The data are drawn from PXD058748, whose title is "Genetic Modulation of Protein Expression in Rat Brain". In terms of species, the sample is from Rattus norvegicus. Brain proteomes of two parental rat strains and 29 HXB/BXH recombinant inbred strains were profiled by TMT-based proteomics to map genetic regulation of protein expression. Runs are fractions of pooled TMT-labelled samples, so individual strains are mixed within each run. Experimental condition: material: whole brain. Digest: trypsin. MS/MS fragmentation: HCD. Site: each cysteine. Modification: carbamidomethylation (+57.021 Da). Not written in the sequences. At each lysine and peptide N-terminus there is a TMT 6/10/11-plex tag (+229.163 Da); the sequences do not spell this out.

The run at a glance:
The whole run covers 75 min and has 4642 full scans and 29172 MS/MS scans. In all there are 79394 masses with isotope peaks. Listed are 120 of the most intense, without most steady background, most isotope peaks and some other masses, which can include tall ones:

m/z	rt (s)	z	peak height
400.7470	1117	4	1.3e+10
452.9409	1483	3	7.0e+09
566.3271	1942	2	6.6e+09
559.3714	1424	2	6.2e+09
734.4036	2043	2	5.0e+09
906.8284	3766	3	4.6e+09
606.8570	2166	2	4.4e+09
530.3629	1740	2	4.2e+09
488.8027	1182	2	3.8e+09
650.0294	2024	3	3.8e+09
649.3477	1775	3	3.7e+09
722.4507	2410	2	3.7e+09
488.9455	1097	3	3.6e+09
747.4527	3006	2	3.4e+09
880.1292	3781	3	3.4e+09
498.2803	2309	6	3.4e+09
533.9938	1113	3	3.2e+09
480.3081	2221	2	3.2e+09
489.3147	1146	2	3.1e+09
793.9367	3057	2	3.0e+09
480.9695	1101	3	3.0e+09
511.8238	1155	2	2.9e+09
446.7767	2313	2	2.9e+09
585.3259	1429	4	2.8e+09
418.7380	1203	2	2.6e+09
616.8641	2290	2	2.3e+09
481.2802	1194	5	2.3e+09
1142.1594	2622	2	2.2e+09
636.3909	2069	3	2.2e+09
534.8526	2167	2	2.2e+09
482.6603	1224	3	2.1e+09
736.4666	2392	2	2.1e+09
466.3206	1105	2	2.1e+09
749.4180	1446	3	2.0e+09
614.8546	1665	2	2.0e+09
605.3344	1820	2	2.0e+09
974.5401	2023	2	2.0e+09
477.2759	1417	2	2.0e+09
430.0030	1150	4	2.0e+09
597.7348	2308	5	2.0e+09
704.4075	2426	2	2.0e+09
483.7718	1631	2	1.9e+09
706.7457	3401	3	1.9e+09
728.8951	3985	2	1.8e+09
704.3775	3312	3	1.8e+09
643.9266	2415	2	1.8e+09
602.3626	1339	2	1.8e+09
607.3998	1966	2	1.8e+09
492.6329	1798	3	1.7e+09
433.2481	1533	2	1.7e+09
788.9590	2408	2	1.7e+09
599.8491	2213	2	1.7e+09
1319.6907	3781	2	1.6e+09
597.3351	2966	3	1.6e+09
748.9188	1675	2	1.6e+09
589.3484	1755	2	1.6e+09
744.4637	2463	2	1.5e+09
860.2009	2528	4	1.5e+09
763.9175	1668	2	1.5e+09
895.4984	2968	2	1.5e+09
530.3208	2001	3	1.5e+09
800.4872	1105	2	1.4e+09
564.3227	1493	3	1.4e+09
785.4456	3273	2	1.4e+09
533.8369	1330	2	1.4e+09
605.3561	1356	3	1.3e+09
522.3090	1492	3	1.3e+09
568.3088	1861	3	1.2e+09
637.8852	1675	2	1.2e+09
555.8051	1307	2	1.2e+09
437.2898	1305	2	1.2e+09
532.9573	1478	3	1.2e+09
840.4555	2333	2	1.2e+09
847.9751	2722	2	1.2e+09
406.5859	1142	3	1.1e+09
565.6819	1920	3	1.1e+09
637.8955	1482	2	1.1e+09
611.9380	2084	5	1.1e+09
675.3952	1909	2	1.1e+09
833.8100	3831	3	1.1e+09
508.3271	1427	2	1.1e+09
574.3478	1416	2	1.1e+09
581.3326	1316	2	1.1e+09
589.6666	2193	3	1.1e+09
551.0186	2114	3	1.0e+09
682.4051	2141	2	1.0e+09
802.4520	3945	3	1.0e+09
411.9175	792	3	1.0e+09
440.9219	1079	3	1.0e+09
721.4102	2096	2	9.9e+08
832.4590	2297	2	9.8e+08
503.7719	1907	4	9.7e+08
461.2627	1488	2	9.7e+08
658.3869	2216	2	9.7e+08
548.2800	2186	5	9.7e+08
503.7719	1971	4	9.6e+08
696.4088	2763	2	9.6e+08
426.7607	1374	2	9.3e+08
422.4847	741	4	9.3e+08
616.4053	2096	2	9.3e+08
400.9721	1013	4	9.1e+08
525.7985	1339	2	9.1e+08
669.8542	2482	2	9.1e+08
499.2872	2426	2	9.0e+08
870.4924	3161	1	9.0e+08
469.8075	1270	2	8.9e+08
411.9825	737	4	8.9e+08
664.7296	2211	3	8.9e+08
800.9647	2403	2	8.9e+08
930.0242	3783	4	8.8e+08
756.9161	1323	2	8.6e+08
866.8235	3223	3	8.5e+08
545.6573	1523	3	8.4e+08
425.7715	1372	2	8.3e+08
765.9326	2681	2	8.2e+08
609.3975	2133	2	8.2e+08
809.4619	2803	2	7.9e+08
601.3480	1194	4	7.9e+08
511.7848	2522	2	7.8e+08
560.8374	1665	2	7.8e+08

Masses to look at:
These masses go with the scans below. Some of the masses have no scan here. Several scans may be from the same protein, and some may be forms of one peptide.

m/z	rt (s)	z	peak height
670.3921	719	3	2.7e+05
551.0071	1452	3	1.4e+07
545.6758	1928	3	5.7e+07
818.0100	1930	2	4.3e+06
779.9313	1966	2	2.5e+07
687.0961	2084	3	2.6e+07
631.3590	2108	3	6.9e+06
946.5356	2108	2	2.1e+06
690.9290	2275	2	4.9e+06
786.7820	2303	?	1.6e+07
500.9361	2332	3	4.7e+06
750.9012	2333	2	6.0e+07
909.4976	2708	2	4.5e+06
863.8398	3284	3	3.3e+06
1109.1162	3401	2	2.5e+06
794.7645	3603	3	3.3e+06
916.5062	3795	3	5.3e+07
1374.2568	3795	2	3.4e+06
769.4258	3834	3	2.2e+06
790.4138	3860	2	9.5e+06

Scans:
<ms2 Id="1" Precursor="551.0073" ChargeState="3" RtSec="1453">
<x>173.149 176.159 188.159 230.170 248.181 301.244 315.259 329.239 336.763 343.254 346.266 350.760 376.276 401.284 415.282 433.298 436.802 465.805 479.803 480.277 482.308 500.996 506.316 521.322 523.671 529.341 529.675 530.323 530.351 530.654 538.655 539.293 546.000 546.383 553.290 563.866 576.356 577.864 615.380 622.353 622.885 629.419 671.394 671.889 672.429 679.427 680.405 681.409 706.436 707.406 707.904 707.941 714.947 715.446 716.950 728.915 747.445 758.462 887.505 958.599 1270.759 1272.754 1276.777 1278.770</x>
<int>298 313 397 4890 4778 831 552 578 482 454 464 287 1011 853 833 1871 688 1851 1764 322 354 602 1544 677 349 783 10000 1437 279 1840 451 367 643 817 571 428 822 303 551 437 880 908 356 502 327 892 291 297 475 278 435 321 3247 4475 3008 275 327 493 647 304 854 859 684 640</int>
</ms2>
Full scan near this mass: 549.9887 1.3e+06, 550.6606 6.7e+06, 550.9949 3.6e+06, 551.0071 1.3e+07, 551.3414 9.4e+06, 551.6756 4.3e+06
Ranking: {"LKEEM[+15.9949]LGK": "90%"}
Protein: Tetratricopeptide repeat domain 1 (Ttc1, A0ABK0LFF9)
Fragment annotation: 529.675 prec-64(3+) | 230.170 cleaved tag | 433.298 y_2 | 479.803 b_4(2+) | 376.276 y_1 | 629.419 y_4-64 | 415.282 b_3(2+) | 546.383 y_3 | 887.505 y_6-64 | 315.259 a_1 | 758.462 y_5-64 | 343.254 b_1 | 958.599 b_4 | 350.760 b_2(2+)

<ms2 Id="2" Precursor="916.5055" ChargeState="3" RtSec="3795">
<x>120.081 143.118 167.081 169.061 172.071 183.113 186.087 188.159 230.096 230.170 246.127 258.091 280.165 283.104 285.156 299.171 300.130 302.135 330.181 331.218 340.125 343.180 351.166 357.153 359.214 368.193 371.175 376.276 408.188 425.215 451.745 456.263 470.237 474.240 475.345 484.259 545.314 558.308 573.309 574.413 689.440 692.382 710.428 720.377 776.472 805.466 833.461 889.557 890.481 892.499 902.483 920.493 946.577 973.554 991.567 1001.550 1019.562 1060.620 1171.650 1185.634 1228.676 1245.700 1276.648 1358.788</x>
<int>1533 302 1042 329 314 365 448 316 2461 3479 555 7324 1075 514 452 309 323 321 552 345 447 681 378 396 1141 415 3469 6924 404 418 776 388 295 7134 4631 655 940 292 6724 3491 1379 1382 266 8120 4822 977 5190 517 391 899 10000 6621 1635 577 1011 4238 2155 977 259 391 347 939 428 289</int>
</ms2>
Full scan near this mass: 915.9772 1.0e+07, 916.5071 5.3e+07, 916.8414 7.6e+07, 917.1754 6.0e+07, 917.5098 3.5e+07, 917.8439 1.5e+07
Ranking: {"EDVFLSVPCILGQNGISDVVK": "99%"}
Protein: L-lactate dehydrogenase A chain (Ldha, P04642)
Fragment annotation: 902.483 b_6-18 | 720.377 b_4 | 258.091 internal-PC | 474.240 b_2 | 376.276 y_1 | 573.309 b_3 | 920.493 b_6 | 833.461 b_5 | 776.472 y_5 | 475.345 y_2 | 1001.550 b_7-18 | 574.413 y_3 | 230.170 cleaved tag | 371.175 internal-PCI | 230.096 internal-PC-28 | 1019.562 b_7 | 946.577 y_7 | 120.081 imm(F) | 692.382 a_4 | 689.440 y_4 | 359.214 b_1 | 991.567 a_7 | 805.466 a_5 | 1060.620 y_8 | 545.314 a_3 | 1245.700 y_10 | 892.499 a_6 | 484.259 internal-PCIL | 889.557 y_6 | 285.156 internal-NGI | 186.087 internal-GQ | 1276.648 b_9 | 357.153 internal-GQNG | 1228.676 y_10-17 | 331.218 a_1 | 300.130 internal-GQN | 302.135 internal-SDV | 172.071 internal-NG | 299.171 internal-LGQ | 1358.788 y_11 | 1171.650 y_9-17

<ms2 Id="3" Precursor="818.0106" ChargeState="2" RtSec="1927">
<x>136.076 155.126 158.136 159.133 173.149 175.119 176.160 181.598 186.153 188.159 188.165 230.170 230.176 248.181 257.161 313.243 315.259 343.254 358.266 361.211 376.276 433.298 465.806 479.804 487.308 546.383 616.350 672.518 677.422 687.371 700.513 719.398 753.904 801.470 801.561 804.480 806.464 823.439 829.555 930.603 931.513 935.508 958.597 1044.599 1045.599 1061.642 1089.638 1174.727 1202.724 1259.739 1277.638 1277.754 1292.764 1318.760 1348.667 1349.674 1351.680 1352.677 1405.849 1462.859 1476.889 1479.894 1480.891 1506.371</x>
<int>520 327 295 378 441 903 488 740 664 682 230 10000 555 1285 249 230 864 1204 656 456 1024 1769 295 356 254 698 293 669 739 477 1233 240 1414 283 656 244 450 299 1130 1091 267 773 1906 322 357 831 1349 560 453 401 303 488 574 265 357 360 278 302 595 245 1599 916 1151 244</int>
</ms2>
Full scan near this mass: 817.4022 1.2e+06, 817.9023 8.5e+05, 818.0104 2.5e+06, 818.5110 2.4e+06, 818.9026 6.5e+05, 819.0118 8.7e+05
Against scan 1, the neutral mass is about 15.99 Da lighter. The peaks in common include scan 1's b_1, b_4, b_4(2+), y_1, y_2 and y_3.
Ranking: {"LKEEMLGK": "99%"}
Protein: Tetratricopeptide repeat domain 1 (Ttc1, A0ABK0LFF9)
Fragment annotation: 230.170 cleaved tag | 958.597 b_4 | 433.298 y_2 | 1089.638 b_5 | 700.513 b_2 | 343.254 b_1 | 829.555 b_3 | 930.603 a_4 | 376.276 y_1 | 315.259 a_1 | 1061.642 a_5 | 935.508 y_6 | 677.422 y_4 | 546.383 y_3 | 672.518 a_2 | 801.561 a_3 | 358.266 y_1-18 | 1292.764 y_7 | 1174.727 a_6 | 1202.724 b_6 | 806.464 y_5 | 1259.739 b_7 | 479.804 b_4(2+) | 616.350 internal-KEE

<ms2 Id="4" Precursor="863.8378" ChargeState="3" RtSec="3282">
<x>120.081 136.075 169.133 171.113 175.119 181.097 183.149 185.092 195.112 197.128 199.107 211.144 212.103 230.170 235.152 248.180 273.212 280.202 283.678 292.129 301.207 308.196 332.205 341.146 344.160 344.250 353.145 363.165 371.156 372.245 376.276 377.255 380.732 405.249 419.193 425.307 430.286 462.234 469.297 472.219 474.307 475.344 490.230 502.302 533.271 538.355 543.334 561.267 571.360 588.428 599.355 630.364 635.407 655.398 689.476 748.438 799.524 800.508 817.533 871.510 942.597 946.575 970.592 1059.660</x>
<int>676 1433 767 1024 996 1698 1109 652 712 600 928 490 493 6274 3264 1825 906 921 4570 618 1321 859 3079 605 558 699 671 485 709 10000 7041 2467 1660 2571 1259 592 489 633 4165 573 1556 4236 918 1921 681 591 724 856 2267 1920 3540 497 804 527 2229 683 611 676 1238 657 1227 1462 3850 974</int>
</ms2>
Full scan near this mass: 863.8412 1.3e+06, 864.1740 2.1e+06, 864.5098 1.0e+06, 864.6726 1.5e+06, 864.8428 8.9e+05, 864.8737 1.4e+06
Ranking: {"AAPPPPPIPTYGAALEQTLVK": "99%"}
Protein: RNA binding protein fox-1 homolog (Rbfox3, A6HL63)
Fragment annotation: 372.245 b_2 | 376.276 y_1 | 230.170 cleaved tag | 475.344 y_2 | 469.297 b_3 | 970.592 b_8 | 599.355 internal-PPPPPI | 405.249 internal-PPPI | 689.476 y_4 | 502.302 internal-PPPPI | 588.428 y_3 | 181.097 internal-PT-18 | 946.575 y_6 | 136.075 imm(Y) | 301.207 b_1 | 419.193 internal-PTYG | 817.533 y_5 | 942.597 a_8 | 183.149 internal-PI-28 | 171.113 internal-PT-28 | 1059.660 y_7 | 199.107 internal-PT | 490.230 internal-PTYGA | 273.212 a_1 | 308.196 internal-PPI | 561.267 internal-PTYGAA | 195.112 internal-PP | 344.250 a_2 | 800.508 y_5-17 | 292.129 internal-YGA | 799.524 y_5-18 | 211.144 internal-PI | 363.165 internal-YGAA

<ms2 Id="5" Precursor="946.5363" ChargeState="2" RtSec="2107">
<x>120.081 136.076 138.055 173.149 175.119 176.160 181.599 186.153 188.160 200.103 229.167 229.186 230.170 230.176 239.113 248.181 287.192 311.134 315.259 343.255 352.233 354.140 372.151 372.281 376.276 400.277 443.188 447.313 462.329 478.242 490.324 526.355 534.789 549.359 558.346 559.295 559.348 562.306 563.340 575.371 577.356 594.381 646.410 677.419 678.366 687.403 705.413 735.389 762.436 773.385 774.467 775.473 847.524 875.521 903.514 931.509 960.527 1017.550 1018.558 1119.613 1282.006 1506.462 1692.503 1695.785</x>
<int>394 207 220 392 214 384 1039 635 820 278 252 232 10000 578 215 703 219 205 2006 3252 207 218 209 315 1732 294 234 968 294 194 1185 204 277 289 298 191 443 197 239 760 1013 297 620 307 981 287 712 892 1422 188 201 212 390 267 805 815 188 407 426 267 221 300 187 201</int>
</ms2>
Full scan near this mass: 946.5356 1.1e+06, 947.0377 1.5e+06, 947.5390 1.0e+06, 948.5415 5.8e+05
Ranking: {"LFSQGIGGEQAQAK": "99%"}
Protein: Conserved oligomeric Golgi complex subunit 4 (Cog4, A6IZ72)
Fragment annotation: 230.170 cleaved tag | 343.255 b_1 | 315.259 a_1 | 376.276 y_1 | 762.436 b_5 | 490.324 b_2 | 577.356 b_3 | 447.313 y_2 | 903.514 y_6 | 575.371 y_3 | 705.413 b_4 | 646.410 y_4 | 559.348 b_3-18 | 1018.558 y_8 13C | 1017.550 y_8 | 120.081 imm(F) | 847.524 a_6 | 677.419 a_4 | 558.346 y_3-17 | 462.329 a_2 | 549.359 a_3 | 687.403 b_4-18 | 200.103 internal-QA | 875.521 b_6 | 372.151 internal-GGEQ | 774.467 y_5 | 960.527 y_7

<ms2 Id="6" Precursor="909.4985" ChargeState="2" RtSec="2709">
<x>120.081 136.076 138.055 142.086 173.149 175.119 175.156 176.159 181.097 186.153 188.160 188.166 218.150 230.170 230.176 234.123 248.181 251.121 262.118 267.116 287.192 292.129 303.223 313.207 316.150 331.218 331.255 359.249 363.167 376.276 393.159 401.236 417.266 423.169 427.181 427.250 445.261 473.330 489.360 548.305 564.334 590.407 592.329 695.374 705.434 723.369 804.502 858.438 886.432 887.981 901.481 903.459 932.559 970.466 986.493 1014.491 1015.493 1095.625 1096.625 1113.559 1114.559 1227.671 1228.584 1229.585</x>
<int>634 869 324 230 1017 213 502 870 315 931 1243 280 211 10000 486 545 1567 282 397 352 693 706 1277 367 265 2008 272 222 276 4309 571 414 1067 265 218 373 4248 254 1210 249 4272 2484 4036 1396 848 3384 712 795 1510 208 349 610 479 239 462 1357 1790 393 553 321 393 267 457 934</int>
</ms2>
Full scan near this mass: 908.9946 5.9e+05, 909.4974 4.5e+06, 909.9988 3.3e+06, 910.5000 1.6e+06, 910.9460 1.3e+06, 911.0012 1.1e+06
Ranking: {"TNFMYQVDTLK": "99%"}
Protein: Leucine-rich repeat flightless-interacting protein 1 (Lrrfip1, Q66HF9)
Fragment annotation: 230.170 cleaved tag | 376.276 y_1 | 564.334 a_3 | 445.261 b_2 | 592.329 b_3 | 723.369 b_4 | 590.407 y_3 | 331.218 b_1 | 886.432 b_5 | 695.374 a_4 | 1014.491 b_6 | 303.223 a_1 | 489.360 y_2 | 417.266 a_2 | 136.076 imm(Y) | 705.434 y_4 | 858.438 a_5 | 804.502 y_5 | 292.129 internal-YQ | 120.081 imm(F) | 393.159 internal-NFM | 234.123 internal-NF-28 | 932.559 y_6 | 986.493 a_6 | 1228.584 b_8 | 262.118 internal-NF | 1095.625 y_7 | 1114.559 b_7 13C | 427.250 b_2-18 | 1113.559 b_7 | 316.150 internal-VDT | 423.169 internal-MYQ | 359.249 y_1-17

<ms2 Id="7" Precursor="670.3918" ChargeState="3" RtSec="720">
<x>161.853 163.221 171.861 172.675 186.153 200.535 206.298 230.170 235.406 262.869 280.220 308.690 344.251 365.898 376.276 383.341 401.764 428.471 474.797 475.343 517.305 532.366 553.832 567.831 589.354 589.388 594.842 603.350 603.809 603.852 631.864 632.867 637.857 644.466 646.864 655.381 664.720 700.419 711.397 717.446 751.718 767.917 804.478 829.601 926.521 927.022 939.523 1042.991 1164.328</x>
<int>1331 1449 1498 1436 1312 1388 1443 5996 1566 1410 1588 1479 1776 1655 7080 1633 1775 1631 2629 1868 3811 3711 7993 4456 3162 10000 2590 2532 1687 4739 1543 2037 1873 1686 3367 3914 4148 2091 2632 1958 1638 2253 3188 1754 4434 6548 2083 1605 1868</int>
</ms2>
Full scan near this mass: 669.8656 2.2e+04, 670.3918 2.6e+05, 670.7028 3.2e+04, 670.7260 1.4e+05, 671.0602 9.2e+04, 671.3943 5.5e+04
Ranking: {"KQSSSGTASQGGVK": "99%"}
Protein: Negative elongation factor E (Nelfe, A0A8J8XR86)
Fragment annotation: 589.388 y_4 | 376.276 y_1 | 230.170 cleaved tag | 567.831 b_7(2+) | 664.720 prec-17(3+) | 517.305 b_6(2+) | 532.366 y_3 | 646.864 b_9(2+) | 804.478 y_6 | 603.350 b_8(2+) | 767.917 b_12(2+) | 700.419 y_5-17 | 717.446 y_5 | 637.857 b_9-18(2+) | 475.343 y_2 | 401.764 b_3(2+)

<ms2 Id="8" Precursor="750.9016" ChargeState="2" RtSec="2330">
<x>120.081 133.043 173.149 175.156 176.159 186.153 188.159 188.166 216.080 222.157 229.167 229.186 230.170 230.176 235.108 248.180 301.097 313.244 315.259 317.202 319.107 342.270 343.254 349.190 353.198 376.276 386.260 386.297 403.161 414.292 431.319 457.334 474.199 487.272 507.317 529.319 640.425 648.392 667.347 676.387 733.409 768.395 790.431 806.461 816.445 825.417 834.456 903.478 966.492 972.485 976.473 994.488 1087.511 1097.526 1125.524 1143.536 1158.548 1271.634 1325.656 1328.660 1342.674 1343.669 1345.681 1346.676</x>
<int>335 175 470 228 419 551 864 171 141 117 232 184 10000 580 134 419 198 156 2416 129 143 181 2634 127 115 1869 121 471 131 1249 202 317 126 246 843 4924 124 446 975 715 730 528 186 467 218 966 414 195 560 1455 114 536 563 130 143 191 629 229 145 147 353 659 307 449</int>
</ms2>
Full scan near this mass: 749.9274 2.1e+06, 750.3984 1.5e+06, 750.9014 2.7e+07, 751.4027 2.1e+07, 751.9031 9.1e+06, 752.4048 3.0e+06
Ranking: {"LADFGTCMK": "99%"}
Protein: Rho-associated protein kinase 2 (Rock2, Q62868) (or a close relative)
Fragment annotation: 230.170 cleaved tag | 529.319 b_3 | 343.254 b_1 | 315.259 a_1 | 376.276 y_1 | 972.485 y_6 | 414.292 b_2 | 667.347 y_3 | 825.417 y_5 | 507.317 y_2 | 733.409 b_5 | 676.387 b_4 | 1158.548 y_8 | 1087.511 y_7 | 966.492 a_7 | 994.488 b_7 | 768.395 y_4 | 386.297 a_2 | 806.461 a_6 | 648.392 a_4 | 834.456 b_6 | 120.081 imm(F) | 816.445 b_6-18 | 301.097 internal-GTC-18 | 133.043 imm(C(cam)) | 1125.524 b_8 | 319.107 internal-GTC | 1097.526 a_8 | 976.473 b_7-18

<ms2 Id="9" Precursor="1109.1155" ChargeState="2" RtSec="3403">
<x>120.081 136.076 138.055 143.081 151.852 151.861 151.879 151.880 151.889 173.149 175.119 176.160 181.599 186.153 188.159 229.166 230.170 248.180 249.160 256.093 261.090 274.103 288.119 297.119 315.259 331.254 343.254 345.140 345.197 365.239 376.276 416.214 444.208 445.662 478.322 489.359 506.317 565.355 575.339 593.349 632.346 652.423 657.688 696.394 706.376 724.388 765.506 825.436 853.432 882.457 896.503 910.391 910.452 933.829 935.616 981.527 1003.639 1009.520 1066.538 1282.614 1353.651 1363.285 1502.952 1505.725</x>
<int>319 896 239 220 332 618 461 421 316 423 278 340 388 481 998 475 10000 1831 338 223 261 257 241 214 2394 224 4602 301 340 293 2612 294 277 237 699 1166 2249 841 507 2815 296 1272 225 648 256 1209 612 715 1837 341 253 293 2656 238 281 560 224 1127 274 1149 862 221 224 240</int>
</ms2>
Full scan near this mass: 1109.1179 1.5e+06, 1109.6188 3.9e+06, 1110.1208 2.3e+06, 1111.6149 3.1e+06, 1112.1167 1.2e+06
Ranking: {"LYSMEGVGTDAVIYLK": "99%"}
Protein: Protein-serine/threonine kinase (Pdk3, A6IPZ9)
Fragment annotation: 230.170 cleaved tag | 343.254 b_1 | 593.349 b_3 | 910.452 b_6 | 376.276 y_1 | 315.259 a_1 | 506.317 b_2 | 853.432 b_5 | 652.423 y_3 | 724.388 b_4 | 489.359 y_2 | 1282.614 b_10 | 1009.520 b_7 | 136.076 imm(Y) | 1353.651 b_11 | 565.355 a_3 | 825.436 a_5 | 478.322 a_2 | 696.394 a_4 | 765.506 y_4 | 981.527 a_7 | 575.339 b_3-18 | 882.457 a_6 | 345.140 internal-GTDA | 935.616 y_6 | 1066.538 b_8 | 261.090 internal-ME | 274.103 internal-GTD | 706.376 b_4-18 | 288.119 internal-TDA | 256.093 internal-GTD-18

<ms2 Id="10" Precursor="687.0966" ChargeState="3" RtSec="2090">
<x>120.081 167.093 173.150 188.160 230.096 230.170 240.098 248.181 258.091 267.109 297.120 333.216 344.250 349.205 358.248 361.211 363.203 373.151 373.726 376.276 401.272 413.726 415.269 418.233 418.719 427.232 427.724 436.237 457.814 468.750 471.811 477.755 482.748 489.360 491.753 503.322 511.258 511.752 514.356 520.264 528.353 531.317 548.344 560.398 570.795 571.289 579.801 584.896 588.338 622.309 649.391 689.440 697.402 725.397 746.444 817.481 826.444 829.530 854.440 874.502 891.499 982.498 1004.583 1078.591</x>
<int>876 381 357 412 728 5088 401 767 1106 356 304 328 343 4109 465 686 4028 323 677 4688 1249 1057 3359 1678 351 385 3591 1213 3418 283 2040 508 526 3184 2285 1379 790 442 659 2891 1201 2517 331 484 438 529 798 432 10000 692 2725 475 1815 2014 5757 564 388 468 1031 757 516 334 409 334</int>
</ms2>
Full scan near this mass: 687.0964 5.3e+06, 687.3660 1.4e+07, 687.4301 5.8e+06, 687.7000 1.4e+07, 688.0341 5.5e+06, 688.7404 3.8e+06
Ranking: {"KQNLILSDEAIK": "99%"}
Protein: MIA SH3 domain ER export factor 3 (Mia3, A0ABK0LMS4)
Fragment annotation: 230.170 cleaved tag | 376.276 y_1 | 415.269 b_3(2+) | 489.360 y_2 | 471.811 b_4(2+) | 528.353 b_5(2+) | 891.499 y_6 | 560.398 y_3 | 689.440 y_4 | 829.530 b_3 | 358.248 b_2(2+) | 584.896 b_6(2+) | 1004.583 y_7

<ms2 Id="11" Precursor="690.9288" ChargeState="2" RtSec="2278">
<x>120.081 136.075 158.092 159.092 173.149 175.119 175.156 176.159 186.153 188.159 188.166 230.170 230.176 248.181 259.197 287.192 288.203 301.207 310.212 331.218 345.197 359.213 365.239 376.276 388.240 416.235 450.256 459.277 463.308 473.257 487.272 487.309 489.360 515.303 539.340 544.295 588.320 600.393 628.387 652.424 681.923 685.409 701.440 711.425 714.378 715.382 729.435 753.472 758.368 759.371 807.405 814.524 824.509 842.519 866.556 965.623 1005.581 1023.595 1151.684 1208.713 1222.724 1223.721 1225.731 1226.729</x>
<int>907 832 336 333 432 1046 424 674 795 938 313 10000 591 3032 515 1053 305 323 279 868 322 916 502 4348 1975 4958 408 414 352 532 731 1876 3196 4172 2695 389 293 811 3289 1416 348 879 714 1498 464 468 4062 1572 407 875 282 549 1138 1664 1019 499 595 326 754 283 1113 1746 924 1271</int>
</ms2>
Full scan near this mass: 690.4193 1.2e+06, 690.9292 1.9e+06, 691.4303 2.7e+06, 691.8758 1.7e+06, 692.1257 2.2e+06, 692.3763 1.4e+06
Ranking: {"GEVLTLYK": "99%"}
Protein: RCG29836, isoform CRA_a (Etfrf1, A6IMZ9)
Fragment annotation: 230.170 cleaved tag | 416.235 b_2 | 376.276 y_1 | 515.303 b_3 | 729.435 b_5 | 628.387 b_4 | 539.340 y_2 | 388.240 a_2 | 487.309 a_3 | 842.519 b_6 | 753.472 y_4 | 711.425 b_5-18 | 652.424 y_3 | 824.509 b_6-18 | 287.192 b_1 | 866.556 y_5 | 136.075 imm(Y) | 600.393 a_4 | 701.440 a_5 | 1005.581 b_7 | 814.524 a_6 | 259.197 a_1 | 965.623 y_6 | 681.923 prec-18(2+)

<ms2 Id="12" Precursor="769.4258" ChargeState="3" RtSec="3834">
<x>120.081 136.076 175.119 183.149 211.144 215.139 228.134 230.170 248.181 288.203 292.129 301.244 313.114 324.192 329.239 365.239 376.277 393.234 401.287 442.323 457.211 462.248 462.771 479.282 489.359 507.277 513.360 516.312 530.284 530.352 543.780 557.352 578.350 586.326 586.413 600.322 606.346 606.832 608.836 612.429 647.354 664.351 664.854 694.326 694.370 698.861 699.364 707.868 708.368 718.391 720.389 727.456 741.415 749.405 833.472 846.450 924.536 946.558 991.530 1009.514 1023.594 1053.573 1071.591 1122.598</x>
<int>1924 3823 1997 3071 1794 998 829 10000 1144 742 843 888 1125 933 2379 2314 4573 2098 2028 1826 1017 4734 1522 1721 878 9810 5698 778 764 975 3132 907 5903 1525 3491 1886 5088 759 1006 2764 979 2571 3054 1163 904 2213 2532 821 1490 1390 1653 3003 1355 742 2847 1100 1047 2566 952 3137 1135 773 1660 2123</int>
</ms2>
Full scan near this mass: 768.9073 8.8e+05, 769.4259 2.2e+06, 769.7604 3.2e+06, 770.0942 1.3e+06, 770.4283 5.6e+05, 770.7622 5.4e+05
Ranking: {"VIAVDQSEILYQAMDIIR": "99%"}
Protein: Protein arginine N-methyltransferase 3 (Prmt3, O70467)
Fragment annotation: 230.170 cleaved tag | 513.360 b_3 | 136.076 imm(Y) | 1009.514 y_8 | 727.456 b_5 | 612.429 b_4 | 329.239 b_1 | 1122.598 y_9 | 401.287 y_3 | 175.119 y_1 | 442.323 b_2 | 1071.591 b_8 | 718.391 y_6 | 846.450 y_7 | 924.536 b_7-18 | 647.354 y_5 | 301.244 a_1 | 516.312 y_4 | 1053.573 b_8-18 | 288.203 y_2

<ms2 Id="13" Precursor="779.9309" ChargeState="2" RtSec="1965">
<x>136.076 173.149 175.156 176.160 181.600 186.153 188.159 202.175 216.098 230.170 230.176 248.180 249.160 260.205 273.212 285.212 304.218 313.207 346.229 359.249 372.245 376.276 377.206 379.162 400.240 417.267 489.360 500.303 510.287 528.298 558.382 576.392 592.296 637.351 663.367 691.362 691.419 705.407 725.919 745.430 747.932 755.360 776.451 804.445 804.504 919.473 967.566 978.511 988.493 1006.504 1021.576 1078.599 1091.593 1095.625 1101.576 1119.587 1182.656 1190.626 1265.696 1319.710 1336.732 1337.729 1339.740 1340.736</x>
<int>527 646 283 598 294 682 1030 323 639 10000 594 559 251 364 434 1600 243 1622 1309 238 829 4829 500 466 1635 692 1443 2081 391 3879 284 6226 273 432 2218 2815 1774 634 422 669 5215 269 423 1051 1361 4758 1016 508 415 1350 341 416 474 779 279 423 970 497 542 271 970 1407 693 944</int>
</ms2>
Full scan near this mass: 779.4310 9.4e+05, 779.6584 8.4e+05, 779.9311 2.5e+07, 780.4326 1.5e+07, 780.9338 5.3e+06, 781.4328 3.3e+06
Ranking: {"M[+15.9949]SQYLDSLK": "99%"}
Protein: NADH-cytochrome b5 reductase 1 (Cyb5r1, Q5EB81)
Fragment annotation: 230.170 cleaved tag | 576.392 y_3 | 747.932 prec-64(2+) | 376.276 y_1 | 919.473 b_6-64 | 528.298 b_3-64 | 691.362 b_4-64 | 691.419 y_4 | 400.240 b_2-64 | 489.360 y_2 | 804.504 y_5 | 1006.504 b_7-64 | 804.445 b_5-64 | 967.566 y_6 | 1182.656 y_8 | 1095.625 y_7 | 136.076 imm(Y) | 377.206 b_1 | 379.162 internal-SQY | 1119.587 b_8-64 | 1078.599 y_7-17 | 558.382 y_3-18 | 592.296 b_3 | 755.360 b_4 | 359.249 y_1-17

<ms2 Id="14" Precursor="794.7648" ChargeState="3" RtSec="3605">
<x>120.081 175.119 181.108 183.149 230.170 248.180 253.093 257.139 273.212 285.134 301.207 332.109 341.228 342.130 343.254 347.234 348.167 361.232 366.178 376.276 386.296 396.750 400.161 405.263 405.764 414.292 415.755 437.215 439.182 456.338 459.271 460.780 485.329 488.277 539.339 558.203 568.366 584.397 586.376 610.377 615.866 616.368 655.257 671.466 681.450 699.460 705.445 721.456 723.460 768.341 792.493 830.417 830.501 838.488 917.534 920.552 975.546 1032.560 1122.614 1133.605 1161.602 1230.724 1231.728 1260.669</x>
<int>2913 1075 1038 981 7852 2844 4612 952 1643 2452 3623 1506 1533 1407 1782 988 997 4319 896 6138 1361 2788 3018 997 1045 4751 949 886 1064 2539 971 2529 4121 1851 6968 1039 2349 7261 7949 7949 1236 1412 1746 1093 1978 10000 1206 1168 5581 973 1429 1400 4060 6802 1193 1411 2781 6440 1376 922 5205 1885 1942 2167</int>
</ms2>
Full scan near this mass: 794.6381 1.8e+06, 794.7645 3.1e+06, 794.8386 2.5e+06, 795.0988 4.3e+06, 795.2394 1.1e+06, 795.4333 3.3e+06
Ranking: {"AIATLMSDEVFHDIAYK": "99%"}
Protein: Electrogenic sodium bicarbonate cotransporter 1 (Slc4a4, Q9JI66)
Fragment annotation: 699.460 b_5 | 586.376 b_4 | 610.377 y_3 | 230.170 cleaved tag | 539.339 y_2 | 838.488 y_5 | 1032.560 b_8 | 376.276 y_1 | 723.460 y_4 | 1161.602 b_9 | 414.292 b_2 | 253.093 internal-HD | 485.329 b_3 | 830.501 b_6 | 301.207 b_1 | 400.161 internal-FHD | 120.081 imm(F) | 975.546 y_6 | 285.134 internal-FH | 568.366 b_4-18 | 1260.669 b_10 | 681.450 b_5-18 | 488.277 y_6(2+) | 273.212 a_1 | 332.109 internal-SDE | 830.417 b_13(2+) | 1122.614 y_7 | 386.296 a_2 | 705.445 y_4-18 | 917.534 b_7 | 671.466 a_5 | 257.139 internal-FH-28 | 1133.605 a_9 | 366.178 internal-HDI | 437.215 internal-HDIA

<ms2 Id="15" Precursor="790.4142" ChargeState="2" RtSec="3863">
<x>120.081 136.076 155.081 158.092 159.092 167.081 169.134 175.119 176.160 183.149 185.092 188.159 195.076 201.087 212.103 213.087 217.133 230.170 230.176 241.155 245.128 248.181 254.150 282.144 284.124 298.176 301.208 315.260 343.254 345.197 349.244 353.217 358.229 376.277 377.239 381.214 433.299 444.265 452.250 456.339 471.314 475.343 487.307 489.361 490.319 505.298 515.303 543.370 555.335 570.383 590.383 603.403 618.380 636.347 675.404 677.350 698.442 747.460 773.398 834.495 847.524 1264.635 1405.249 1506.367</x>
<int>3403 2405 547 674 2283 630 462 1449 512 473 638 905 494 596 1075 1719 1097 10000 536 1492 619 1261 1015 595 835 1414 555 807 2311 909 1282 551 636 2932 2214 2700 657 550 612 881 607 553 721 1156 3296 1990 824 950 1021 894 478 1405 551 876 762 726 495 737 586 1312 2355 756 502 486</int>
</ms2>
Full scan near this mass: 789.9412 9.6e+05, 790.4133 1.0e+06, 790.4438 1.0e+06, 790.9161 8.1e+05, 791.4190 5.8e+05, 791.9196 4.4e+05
Ranking: {"ILSFGSWEDLSP": "98%"}
Protein: F-box only protein 6 (Fbxo6, Q923V4)
Fragment annotation: 230.170 cleaved tag | 120.081 imm(F) | 343.254 b_1 | 159.092 imm(W) | 298.176 y_3-18 | 834.495 b_6 | 543.370 b_3 | 456.339 b_2 | 315.260 a_1 | 1264.635 b_9 | 747.460 b_5 | 185.092 y_2-18

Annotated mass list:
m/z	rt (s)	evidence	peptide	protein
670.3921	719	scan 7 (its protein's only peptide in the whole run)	KQSSSGTASQGGVK	Nelfe (rests on one peptide)
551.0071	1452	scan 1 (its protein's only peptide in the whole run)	LKEEM[+15.9949]LGK	Ttc1 (rests on one peptide)
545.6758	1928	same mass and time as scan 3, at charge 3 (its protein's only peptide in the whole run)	LKEEMLGK	Ttc1 (rests on one peptide)
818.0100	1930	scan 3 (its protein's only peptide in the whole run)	LKEEMLGK	Ttc1 (rests on one peptide)
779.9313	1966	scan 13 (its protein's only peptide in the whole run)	M[+15.9949]SQYLDSLK	Cyb5r1 (rests on one peptide)
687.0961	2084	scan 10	KQNLILSDEAIK	Mia3
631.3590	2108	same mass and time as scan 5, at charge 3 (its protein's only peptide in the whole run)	LFSQGIGGEQAQAK	Cog4 (rests on one peptide)
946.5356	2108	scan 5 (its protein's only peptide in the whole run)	LFSQGIGGEQAQAK	Cog4 (rests on one peptide)
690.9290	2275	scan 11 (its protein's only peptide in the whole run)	GEVLTLYK	Etfrf1 (rests on one peptide)
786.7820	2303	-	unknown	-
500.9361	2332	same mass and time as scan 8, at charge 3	LADFGTCMK	Rock2 (or a close relative)
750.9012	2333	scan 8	LADFGTCMK	Rock2 (or a close relative)
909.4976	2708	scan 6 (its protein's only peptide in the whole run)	TNFMYQVDTLK	Lrrfip1 (rests on one peptide)
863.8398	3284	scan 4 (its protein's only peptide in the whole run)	AAPPPPPIPTYGAALEQTLVK	Rbfox3 (rests on one peptide)
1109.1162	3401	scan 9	LYSMEGVGTDAVIYLK	Pdk3
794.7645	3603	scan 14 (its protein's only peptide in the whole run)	AIATLMSDEVFHDIAYK	Slc4a4 (rests on one peptide)
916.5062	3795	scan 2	EDVFLSVPCILGQNGISDVVK	Ldha
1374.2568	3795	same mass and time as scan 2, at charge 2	EDVFLSVPCILGQNGISDVVK	Ldha
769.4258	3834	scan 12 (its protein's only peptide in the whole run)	VIAVDQSEILYQAMDIIR	Prmt3 (rests on one peptide)
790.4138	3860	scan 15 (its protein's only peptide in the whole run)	ILSFGSWEDLSP	Fbxo6 (rests on one peptide)